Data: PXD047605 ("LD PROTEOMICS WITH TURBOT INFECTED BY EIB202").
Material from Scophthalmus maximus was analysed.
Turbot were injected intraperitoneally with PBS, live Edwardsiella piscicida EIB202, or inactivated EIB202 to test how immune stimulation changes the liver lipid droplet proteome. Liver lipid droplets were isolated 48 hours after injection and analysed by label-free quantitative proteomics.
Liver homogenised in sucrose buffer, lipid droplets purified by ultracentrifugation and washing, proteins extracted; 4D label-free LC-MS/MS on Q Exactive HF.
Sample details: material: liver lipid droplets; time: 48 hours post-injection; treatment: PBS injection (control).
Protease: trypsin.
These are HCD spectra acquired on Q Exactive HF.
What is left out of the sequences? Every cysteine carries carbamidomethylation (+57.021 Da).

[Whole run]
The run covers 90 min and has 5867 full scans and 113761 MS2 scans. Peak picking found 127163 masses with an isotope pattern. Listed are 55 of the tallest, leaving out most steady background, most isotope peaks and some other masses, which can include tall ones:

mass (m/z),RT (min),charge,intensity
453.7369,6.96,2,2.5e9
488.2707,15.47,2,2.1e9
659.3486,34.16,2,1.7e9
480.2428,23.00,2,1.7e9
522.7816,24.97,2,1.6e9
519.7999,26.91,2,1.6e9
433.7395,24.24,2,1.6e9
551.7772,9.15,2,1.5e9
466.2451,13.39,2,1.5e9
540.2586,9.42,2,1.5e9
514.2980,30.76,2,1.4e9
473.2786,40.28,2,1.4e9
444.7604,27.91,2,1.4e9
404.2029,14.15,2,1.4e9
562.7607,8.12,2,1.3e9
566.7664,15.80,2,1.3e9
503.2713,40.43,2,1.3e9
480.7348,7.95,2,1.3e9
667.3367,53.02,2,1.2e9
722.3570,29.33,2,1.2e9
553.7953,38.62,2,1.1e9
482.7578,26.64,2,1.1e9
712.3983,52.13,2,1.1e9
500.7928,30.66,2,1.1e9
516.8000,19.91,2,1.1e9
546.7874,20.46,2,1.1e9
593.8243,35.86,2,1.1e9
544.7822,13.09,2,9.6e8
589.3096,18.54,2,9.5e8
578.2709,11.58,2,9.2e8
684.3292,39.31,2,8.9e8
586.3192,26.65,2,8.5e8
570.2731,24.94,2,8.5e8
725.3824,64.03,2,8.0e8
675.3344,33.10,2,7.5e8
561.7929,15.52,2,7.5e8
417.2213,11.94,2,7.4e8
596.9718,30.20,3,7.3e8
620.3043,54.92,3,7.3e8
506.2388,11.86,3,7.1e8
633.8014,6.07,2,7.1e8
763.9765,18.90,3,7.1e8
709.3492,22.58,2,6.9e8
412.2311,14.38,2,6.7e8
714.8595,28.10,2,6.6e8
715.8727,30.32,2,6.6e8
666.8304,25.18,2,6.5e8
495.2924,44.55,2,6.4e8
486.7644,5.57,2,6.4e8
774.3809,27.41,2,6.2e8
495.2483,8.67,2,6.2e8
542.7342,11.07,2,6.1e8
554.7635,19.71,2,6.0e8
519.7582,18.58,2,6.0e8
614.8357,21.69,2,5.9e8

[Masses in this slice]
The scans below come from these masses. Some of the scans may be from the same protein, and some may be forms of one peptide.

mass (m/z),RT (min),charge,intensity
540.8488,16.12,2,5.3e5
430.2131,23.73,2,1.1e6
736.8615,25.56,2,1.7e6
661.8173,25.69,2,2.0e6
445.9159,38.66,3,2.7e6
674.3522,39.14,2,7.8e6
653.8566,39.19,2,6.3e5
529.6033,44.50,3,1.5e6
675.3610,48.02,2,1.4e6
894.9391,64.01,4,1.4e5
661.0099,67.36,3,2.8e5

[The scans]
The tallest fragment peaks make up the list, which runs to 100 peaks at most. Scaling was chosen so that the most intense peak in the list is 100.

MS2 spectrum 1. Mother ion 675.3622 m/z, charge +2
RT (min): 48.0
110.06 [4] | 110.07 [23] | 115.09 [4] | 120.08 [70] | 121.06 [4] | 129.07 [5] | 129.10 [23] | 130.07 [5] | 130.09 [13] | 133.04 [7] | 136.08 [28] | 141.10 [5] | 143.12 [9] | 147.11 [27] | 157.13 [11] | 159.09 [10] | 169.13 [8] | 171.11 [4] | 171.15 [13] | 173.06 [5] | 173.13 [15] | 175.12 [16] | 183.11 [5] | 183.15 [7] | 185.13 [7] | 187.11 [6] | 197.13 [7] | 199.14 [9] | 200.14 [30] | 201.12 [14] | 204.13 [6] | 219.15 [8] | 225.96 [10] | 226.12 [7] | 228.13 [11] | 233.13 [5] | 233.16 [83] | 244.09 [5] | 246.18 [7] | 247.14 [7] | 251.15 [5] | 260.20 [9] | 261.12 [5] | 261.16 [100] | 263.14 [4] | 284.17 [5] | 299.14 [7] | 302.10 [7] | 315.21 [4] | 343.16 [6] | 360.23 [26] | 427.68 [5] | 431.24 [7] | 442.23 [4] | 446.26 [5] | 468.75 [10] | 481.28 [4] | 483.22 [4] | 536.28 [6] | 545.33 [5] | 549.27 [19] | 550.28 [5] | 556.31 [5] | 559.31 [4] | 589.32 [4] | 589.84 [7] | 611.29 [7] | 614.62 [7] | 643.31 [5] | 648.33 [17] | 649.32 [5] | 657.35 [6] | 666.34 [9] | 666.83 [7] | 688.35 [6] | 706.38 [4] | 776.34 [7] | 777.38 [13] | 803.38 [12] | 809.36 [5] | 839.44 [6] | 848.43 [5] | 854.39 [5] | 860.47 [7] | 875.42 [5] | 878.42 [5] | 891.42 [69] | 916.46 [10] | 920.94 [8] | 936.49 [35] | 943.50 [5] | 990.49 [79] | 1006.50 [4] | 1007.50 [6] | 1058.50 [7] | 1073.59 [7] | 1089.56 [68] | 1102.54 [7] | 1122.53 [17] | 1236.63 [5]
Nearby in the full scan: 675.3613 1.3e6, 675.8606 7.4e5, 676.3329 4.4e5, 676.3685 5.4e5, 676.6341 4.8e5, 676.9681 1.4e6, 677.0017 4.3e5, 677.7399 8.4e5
Marked peaks:
261.16 → b2
233.16 → a2
990.49 → y8
120.08 → F immonium
891.42 → y7
1089.56 → y9
147.11 → y1
360.23 → b3
129.10 → y1-18
549.27 → y4
648.33 → y5
171.15 → int(VV-28)
777.38 → y6
130.09 → y1-17
199.14 → int(VV)
260.20 → y2
219.15 → int(FV-28)
247.14 → int(FV)
133.04 → C(cam) immonium
343.16 → int(VNE)
536.28 → y9-18^2+
1236.63 → y10
556.31 → b5-17
244.09 → int(NE)
442.23 → int(VVNE)
Likeliest peptide: LFVVNEVCEIK [99%]

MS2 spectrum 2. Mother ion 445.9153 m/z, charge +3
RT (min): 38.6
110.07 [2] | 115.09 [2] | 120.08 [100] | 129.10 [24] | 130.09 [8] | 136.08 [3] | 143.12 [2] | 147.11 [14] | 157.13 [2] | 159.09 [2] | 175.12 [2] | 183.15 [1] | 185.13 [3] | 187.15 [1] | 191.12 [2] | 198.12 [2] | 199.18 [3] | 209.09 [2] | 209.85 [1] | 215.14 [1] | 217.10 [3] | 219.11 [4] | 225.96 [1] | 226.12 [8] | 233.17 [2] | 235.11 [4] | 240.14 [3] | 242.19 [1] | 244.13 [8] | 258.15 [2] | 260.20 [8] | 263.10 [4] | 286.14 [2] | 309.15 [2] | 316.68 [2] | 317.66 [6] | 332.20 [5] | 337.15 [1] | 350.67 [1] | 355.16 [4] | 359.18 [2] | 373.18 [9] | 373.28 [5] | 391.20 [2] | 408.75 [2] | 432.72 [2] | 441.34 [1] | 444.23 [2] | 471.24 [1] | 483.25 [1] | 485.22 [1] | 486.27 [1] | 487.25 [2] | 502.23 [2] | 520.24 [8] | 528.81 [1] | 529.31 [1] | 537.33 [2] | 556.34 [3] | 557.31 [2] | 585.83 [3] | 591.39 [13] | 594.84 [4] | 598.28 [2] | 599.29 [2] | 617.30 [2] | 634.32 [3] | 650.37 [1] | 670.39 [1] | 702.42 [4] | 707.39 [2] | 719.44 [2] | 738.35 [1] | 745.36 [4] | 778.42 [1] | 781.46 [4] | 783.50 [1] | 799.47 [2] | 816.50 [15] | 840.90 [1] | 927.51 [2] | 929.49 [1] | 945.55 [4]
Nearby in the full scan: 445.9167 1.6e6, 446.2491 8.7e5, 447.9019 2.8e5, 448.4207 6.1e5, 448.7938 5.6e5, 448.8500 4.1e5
Marked peaks:
120.08 → F immonium
129.10 → y1-18
816.50 → y7
147.11 → y1
591.39 → y5
373.18 → b6^2+
520.24 → b4
130.09 → y1-17
260.20 → y2
226.12 → int(PQ)
244.13 → int(DK)
332.20 → int(FAL)
373.28 → y3
235.11 → a2
702.42 → y6-17
355.16 → int(EPQ)
594.84 → y10^2+
745.36 → b6
219.11 → int(FA)
945.55 → y8
263.10 → b2
185.13 → int(AL)
585.83 → y10-18^2+
240.14 → int(KE-18)
537.33 → y9^2+
617.30 → b5
557.31 → int(PQFAL)
391.20 → b3
599.29 → b5-18
157.13 → int(AL-28)
408.75 → y7^2+
502.23 → b4-18
927.51 → y8-18
191.12 → int(FA-28)
799.47 → y7-17
198.12 → int(PQ-28)
719.44 → y6
309.15 → b5^2+
258.15 → int(KE)
529.31 → y9-17^2+ M+1
242.19 → y2-18
528.81 → y9-17^2+
187.15 → y3^2+
Likeliest peptide: FDKEPQFALLK [99%]

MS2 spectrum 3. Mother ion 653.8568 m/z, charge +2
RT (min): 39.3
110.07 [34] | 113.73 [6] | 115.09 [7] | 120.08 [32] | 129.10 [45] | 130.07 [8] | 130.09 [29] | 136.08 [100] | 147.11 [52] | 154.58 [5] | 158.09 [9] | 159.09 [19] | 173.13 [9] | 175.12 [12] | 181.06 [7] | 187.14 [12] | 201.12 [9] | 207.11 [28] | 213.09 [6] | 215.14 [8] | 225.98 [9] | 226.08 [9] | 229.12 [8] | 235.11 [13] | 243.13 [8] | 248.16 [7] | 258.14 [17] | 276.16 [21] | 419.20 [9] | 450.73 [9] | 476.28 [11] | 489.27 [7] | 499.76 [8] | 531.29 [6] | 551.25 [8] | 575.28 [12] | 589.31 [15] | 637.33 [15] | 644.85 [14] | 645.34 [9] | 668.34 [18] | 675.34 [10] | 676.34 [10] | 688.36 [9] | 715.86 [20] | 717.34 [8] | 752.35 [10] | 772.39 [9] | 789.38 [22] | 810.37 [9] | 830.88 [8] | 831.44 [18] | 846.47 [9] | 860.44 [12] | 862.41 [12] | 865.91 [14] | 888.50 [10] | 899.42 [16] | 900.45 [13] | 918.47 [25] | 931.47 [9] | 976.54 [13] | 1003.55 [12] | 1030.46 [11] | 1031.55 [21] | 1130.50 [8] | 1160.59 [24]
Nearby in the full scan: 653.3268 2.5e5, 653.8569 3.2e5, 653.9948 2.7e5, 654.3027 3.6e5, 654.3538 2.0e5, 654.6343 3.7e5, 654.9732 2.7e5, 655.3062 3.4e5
Marked peaks:
147.11 → y1
129.10 → y1-18
120.08 → F immonium
130.09 → y1-17
918.47 → b8
1160.59 → b10
276.16 → y2
1031.55 → b9
831.44 → b7
258.14 → y2-18
589.31 → b5
644.85 → prec-18^2+
900.45 → b8-18
1003.55 → a9
476.28 → y4
888.50 → y8
645.34 → prec-17^2+
419.20 → b3
450.73 → b8-18^2+
Likeliest peptide: RFDAVIESLEK [85%]; else none of these [15%]

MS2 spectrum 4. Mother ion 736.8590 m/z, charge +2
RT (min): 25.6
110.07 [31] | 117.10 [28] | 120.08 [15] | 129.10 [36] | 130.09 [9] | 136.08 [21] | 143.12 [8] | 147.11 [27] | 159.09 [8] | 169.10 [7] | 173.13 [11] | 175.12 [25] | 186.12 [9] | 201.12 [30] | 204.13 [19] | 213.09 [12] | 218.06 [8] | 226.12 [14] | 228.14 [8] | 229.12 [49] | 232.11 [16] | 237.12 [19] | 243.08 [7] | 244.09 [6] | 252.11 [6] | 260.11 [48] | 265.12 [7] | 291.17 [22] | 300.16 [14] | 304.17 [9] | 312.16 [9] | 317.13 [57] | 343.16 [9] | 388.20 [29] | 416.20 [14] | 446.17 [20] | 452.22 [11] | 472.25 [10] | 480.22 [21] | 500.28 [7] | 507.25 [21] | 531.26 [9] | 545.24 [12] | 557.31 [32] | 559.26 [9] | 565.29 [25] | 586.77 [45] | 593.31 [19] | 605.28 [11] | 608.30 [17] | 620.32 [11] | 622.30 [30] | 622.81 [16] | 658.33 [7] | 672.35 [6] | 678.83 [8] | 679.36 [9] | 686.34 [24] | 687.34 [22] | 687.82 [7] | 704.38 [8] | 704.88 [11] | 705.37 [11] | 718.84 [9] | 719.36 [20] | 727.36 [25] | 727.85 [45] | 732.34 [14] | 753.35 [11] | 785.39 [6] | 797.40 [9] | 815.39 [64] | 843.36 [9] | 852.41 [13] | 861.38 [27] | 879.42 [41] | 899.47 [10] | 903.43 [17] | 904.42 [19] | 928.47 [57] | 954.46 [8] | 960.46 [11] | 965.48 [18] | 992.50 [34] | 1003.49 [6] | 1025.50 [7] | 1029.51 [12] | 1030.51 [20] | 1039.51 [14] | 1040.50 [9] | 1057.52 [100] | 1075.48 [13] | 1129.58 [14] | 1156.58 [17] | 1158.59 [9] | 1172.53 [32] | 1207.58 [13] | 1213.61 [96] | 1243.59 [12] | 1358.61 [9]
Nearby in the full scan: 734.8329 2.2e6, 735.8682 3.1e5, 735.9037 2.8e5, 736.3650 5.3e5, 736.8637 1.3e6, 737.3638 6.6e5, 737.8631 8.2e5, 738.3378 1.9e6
Marked peaks:
1057.52 → y9
1213.61 → y11
815.39 → y7
928.47 → y8
317.13 → b3
260.11 → b2
727.85 → prec-18^2+
557.31 → y5
388.20 → a4
175.12 → y1
686.34 → y6
446.17 → int(CGVE)
1156.58 → y10
232.11 → a2
1039.51 → y9-18
416.20 → b4
545.24 → b5
1040.50 → y9-17
304.17 → y2
500.28 → y4
658.33 → b6
Likeliest peptide: VCGVEIEEGPVER [99%]
Another precursor seems to contribute: DLNHICVISESGK (2+), giving y1 147.11, y2 204.13, b2 229.12, y3 291.17, b3 343.16, b4 480.22, y5 507.25, b5 593.31, b7 852.41, y8 879.42

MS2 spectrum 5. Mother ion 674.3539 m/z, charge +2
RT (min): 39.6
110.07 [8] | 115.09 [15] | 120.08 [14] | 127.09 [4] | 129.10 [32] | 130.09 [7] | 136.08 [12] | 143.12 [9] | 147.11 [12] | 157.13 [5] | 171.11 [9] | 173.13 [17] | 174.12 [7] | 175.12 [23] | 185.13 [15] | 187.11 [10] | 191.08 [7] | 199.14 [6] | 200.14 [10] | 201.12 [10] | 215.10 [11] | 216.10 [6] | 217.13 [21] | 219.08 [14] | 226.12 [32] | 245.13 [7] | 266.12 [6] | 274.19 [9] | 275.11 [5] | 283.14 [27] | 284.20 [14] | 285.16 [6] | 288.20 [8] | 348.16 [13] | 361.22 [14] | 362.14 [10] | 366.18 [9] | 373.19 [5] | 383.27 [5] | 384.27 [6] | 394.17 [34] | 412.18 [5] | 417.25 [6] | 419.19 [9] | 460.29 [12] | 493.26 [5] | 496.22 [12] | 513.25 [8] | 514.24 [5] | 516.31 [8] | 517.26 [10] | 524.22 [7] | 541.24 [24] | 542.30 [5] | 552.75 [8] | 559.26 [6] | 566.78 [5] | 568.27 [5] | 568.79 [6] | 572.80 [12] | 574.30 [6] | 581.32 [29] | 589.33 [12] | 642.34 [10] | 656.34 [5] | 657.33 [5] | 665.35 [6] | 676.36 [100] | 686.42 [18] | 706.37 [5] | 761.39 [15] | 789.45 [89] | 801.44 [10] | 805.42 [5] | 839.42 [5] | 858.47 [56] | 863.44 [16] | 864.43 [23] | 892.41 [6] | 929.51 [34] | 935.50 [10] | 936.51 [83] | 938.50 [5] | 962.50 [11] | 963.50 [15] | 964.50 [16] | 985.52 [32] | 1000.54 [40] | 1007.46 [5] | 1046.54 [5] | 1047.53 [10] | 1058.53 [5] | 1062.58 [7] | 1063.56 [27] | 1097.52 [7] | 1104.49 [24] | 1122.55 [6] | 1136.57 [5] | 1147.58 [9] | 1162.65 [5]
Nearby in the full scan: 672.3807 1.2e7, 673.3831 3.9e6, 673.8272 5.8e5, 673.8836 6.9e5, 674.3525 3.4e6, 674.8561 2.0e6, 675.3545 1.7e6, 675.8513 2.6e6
Marked peaks:
676.36 → y6
789.45 → y7
936.51 → y8
394.17 → b4-18
581.32 → y10^2+
283.14 → int(GPQ)
541.24 → b5-18
175.12 → y1
361.22 → y3
120.08 → F immonium
572.80 → y10-17^2+
460.29 → y4
589.33 → y5
274.19 → y2
266.12 → b3-18
665.35 → prec-18^2+
559.26 → b5
373.19 → int(PQF)
412.18 → b4
Likeliest peptide: EGPQFISEVSVR [90%]

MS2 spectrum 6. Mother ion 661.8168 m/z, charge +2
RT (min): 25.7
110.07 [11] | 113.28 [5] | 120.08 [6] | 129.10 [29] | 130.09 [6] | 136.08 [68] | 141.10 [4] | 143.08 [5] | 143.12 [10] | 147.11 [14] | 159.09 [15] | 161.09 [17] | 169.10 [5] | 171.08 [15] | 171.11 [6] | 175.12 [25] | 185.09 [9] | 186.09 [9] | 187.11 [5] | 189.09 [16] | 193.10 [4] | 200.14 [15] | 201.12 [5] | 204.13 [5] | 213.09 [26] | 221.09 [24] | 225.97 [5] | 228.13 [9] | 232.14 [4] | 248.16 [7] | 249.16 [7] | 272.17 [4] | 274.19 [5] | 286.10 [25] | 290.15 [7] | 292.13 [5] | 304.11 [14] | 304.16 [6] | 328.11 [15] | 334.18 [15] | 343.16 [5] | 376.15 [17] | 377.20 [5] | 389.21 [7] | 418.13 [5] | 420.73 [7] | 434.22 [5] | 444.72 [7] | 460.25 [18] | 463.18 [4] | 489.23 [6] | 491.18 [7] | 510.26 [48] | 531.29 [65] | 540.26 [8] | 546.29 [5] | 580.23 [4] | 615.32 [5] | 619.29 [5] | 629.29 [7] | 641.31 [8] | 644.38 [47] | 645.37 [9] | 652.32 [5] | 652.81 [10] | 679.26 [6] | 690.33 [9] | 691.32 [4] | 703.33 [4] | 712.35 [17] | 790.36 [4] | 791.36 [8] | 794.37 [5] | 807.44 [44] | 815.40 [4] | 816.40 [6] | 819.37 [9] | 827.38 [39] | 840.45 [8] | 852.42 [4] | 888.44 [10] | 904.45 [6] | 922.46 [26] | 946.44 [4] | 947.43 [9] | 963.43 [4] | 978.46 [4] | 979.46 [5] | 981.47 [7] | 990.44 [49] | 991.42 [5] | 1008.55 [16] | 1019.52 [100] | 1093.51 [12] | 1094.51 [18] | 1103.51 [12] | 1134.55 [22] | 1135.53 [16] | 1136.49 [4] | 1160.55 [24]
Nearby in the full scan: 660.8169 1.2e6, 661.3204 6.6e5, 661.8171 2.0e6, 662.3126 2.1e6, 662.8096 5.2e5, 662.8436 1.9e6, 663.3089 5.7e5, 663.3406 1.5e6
Marked peaks:
1019.52 → y9
136.08 → Y immonium
531.29 → y5
510.26 → y9^2+
644.38 → y6
807.44 → y7
922.46 → y8
213.09 → int(DP)
286.10 → b3-18
175.12 → y1
1134.55 → y10
460.25 → y4
376.15 → int(PDY)
161.09 → a2
189.09 → b2
171.08 → b2-18
328.11 → int(DPD)
304.11 → b3
652.81 → prec-18^2+
143.12 → int(AV-28)
185.09 → int(DP-28)
389.21 → y3
491.18 → int(DPDY)
290.15 → y2
904.45 → y8-18
679.26 → b6
171.11 → int(AV)
143.08 → int(AA)
Likeliest peptide: TSDPDYIAAVDR [99%]

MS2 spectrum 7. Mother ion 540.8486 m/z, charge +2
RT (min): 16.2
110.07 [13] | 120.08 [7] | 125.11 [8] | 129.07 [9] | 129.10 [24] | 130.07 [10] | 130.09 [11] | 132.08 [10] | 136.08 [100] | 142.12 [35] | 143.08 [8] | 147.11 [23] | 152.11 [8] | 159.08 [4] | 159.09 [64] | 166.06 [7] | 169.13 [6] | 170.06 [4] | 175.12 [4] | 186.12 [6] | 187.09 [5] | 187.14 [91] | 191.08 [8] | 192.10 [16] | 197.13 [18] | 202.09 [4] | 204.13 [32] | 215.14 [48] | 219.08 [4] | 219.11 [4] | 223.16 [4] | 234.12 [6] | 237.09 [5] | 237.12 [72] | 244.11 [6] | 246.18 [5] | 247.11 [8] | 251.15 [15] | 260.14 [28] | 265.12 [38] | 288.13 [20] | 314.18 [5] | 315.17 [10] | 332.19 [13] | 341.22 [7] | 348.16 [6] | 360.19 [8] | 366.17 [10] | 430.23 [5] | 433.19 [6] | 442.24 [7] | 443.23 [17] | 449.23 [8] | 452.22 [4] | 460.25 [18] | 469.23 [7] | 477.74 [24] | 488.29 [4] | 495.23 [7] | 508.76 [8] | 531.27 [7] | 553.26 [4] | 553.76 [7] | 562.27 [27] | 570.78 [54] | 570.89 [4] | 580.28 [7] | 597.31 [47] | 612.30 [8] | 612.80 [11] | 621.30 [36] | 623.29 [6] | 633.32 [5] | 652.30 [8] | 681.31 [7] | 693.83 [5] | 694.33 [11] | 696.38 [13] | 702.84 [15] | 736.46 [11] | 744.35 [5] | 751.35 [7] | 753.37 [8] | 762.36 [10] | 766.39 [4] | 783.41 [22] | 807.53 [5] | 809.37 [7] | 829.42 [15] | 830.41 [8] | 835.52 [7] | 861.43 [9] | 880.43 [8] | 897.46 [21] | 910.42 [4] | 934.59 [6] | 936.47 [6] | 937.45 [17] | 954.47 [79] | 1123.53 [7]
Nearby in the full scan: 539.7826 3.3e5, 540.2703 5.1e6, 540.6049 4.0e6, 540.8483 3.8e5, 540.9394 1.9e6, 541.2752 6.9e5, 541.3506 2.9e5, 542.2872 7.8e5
Marked peaks: nothing assigned
Likeliest peptide: not identified

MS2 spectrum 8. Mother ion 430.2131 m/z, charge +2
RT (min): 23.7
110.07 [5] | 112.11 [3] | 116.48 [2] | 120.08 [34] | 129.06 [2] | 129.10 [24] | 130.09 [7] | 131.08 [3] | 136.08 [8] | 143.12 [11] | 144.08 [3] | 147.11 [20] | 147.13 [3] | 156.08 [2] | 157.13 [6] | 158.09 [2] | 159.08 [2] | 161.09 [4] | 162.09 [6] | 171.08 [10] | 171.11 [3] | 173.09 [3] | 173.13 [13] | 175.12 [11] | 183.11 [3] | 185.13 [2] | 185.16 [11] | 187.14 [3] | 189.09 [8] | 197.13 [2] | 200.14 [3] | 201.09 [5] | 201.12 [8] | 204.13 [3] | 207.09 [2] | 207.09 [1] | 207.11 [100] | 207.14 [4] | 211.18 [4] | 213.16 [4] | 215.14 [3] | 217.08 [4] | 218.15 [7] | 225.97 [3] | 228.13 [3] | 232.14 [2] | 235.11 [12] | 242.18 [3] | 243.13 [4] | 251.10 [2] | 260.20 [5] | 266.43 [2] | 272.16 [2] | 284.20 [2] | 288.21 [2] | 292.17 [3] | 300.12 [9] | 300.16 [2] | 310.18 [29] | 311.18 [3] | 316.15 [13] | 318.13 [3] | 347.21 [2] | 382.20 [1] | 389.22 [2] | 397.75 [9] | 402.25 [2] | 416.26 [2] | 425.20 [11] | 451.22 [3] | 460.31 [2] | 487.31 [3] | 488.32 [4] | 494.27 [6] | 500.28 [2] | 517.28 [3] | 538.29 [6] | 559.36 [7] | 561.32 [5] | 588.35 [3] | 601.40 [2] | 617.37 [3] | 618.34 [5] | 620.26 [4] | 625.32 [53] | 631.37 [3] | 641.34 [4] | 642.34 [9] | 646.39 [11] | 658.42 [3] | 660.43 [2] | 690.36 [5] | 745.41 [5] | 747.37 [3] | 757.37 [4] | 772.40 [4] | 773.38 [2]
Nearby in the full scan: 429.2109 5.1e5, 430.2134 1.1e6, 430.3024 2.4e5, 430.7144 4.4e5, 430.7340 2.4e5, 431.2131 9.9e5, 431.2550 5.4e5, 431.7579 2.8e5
Marked peaks:
207.11 → a2
625.32 → y5
120.08 → F immonium
310.18 → y2
129.10 → y1-18
147.11 → y1
173.13 → int(SI-28)
316.15 → int(SID)
235.11 → b2
425.20 → y3
136.08 → Y immonium
201.12 → int(SI)
130.09 → y1-17
538.29 → y4
292.17 → y2-18
183.11 → int(SI-18)
Likeliest peptide: SFSIDYK [99%]

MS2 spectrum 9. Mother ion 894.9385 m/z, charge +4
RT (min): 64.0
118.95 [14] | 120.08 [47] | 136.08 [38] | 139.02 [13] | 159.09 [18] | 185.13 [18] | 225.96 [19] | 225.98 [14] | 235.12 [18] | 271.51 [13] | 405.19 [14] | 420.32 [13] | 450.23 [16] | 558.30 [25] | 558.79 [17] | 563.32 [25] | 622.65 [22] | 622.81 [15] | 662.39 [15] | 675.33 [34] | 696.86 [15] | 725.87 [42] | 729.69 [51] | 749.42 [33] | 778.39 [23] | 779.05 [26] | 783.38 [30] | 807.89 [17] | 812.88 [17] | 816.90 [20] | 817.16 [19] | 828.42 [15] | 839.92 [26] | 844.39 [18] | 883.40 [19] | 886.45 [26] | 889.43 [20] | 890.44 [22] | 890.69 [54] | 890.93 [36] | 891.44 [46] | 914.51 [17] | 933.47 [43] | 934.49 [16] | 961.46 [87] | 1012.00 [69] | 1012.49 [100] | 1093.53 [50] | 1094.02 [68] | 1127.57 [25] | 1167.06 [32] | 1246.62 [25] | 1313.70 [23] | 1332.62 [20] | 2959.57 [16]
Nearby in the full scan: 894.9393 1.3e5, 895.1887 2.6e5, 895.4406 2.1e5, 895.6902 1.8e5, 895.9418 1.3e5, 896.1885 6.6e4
Marked peaks:
961.46 → y17^2+
1012.00 → y18^2+
890.69 → prec-17^4+
1093.53 → y19^2+
120.08 → F immonium
725.87 → y13^2+
136.08 → Y immonium
749.42 → y7
1167.06 → y20^2+
783.38 → y14^2+
839.92 → y15^2+
1127.57 → y11
563.32 → y5
558.30 → b11^2+
778.39 → y20^3+
890.44 → prec-18^4+
185.13 → b2
235.12 → int(PH)
159.09 → W immonium
914.51 → b9
450.23 → y4
622.81 → b12^2+
662.39 → y6
828.42 → b15^2+
Likeliest peptide: LAEPHGPLVNSEFYTGWLDHWGSPHSVISSTR [90%]

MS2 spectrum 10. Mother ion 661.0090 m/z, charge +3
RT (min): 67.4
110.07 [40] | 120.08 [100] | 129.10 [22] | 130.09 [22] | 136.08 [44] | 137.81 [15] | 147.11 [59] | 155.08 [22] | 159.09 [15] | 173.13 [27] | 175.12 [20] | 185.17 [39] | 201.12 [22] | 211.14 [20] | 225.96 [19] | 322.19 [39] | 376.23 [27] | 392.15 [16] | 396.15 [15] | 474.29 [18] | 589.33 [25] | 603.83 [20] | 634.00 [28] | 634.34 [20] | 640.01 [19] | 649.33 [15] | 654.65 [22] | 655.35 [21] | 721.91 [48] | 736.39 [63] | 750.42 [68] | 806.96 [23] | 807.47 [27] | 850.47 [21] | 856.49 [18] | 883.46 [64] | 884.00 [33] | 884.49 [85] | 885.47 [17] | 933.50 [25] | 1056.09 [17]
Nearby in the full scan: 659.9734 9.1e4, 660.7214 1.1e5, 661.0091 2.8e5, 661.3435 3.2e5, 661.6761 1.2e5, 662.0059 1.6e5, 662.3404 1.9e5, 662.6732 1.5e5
Marked peaks:
120.08 → F immonium
883.46 → y7
736.39 → y6
147.11 → y1
110.07 → H immonium
173.13 → y3^2+
589.33 → y5
933.50 → b9-18
130.09 → y1-17
201.12 → b2
129.10 → y1-18
850.47 → b8
655.35 → prec-17^3+
474.29 → y4
392.15 → int(FDE)
649.33 → b6-17
Likeliest peptide: SLLHSQLATM[+15.9949]FFDEVVK [99%]

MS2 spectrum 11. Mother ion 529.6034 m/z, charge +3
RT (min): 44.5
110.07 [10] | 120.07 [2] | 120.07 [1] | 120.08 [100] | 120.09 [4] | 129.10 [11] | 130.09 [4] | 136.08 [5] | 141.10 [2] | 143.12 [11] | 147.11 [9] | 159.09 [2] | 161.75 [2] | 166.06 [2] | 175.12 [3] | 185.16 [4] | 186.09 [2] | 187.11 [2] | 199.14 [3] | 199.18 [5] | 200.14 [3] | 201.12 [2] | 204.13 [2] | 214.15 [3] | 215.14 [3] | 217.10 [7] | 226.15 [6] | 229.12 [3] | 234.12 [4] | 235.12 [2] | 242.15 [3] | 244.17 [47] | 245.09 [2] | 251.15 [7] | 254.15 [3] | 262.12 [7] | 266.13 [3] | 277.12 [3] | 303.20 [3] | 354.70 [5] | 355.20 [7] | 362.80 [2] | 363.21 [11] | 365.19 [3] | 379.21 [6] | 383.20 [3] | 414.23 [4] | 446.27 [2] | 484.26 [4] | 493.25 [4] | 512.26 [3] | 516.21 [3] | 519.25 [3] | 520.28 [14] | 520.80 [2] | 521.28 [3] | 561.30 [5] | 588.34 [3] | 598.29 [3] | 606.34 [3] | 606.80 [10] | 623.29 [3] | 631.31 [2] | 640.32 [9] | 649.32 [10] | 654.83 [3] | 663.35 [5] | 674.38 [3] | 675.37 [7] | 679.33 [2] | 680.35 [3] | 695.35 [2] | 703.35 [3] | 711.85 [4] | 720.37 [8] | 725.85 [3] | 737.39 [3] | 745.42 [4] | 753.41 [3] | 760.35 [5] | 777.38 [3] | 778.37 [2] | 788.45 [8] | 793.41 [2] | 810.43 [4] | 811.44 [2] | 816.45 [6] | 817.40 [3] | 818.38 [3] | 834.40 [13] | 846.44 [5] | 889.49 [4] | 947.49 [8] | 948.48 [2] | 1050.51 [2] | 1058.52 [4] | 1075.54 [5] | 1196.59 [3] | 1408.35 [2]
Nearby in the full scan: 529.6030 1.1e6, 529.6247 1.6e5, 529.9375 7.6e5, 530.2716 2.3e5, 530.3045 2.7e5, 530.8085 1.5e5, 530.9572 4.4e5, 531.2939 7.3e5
Marked peaks:
120.08 → F immonium
244.17 → y2
520.28 → y4
834.40 → y7
129.10 → y1-18
110.07 → H immonium
606.80 → y10^2+
649.32 → y5
147.11 → y1
640.32 → b5
947.49 → y8
720.37 → y12^2+
355.20 → y3-18
251.15 → int(LH)
262.12 → b2
379.21 → int(LHQ)
226.15 → y2-18
760.35 → y6-17
1075.54 → y9
663.35 → y11^2+
1058.52 → y9-17
130.09 → y1-17
711.85 → b12-18^2+
493.25 → int(NLHQ)
810.43 → b7
234.12 → a2
777.38 → y6
214.15 → int(QL-28)
1196.59 → b10-18
623.29 → b5-17
242.15 → int(QL)
654.83 → y11-17^2+
512.26 → b4
598.29 → y10-17^2+
753.41 → b6
266.13 → int(HQ)
631.31 → y5-18
793.41 → b7-17
1050.51 → b9-17
186.09 → int(GQ)
187.11 → y3^2+
245.09 → b2-17
Likeliest peptide: FNLHQLGQEFEPK [99%]

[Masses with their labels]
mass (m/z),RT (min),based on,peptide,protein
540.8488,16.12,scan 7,no label,-
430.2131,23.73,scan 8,SFSIDYK,glb1
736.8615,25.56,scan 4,VCGVEIEEGPVER,Glyoxalase domain-containing protein 5 (A0A2U9C6P3)
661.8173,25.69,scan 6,TSDPDYIAAVDR,glb1
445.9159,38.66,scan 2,FDKEPQFALLK,bxdc2
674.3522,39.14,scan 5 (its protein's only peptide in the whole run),EGPQFISEVSVR,emc6 (rests on one peptide)
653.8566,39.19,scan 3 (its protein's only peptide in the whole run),RFDAVIESLEK,Coiled-coil and C2 domain-containing protein 1B (A0A6A4TP06) (rests on one peptide)
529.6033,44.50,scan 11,FNLHQLGQEFEPK,Glyoxalase domain-containing protein 5 (A0A2U9C6P3)
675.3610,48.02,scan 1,LFVVNEVCEIK,bxdc2
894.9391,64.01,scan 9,LAEPHGPLVNSEFYTGWLDHWGSPHSVISSTR,glb1
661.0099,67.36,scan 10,SLLHSQLATM[+15.9949]FFDEVVK,Coenzyme Q-binding protein COQ10 START domain-containing protein (A0A6A4SPG2)

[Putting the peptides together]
- Scans 1 and 2: 2 peptides of Ribosome biogenesis protein BRX1 homolog (bxdc2, A0A8D3E6J8). These scans cover residues 97-107 and 169-179 of its 349 residues.
- Scans 4 and 11: 2 peptides of Glyoxalase domain-containing protein 5 (F2P81_007692, A0A2U9C6P3). These scans cover residues 84-96 and 124-136 of its 170 residues.
- Scans 6, 8 and 9: 3 peptides of Beta-galactosidase (glb1, A0A8D3A4V2). These scans cover residues 24-30, 142-153 and 250-281 of its 652 residues.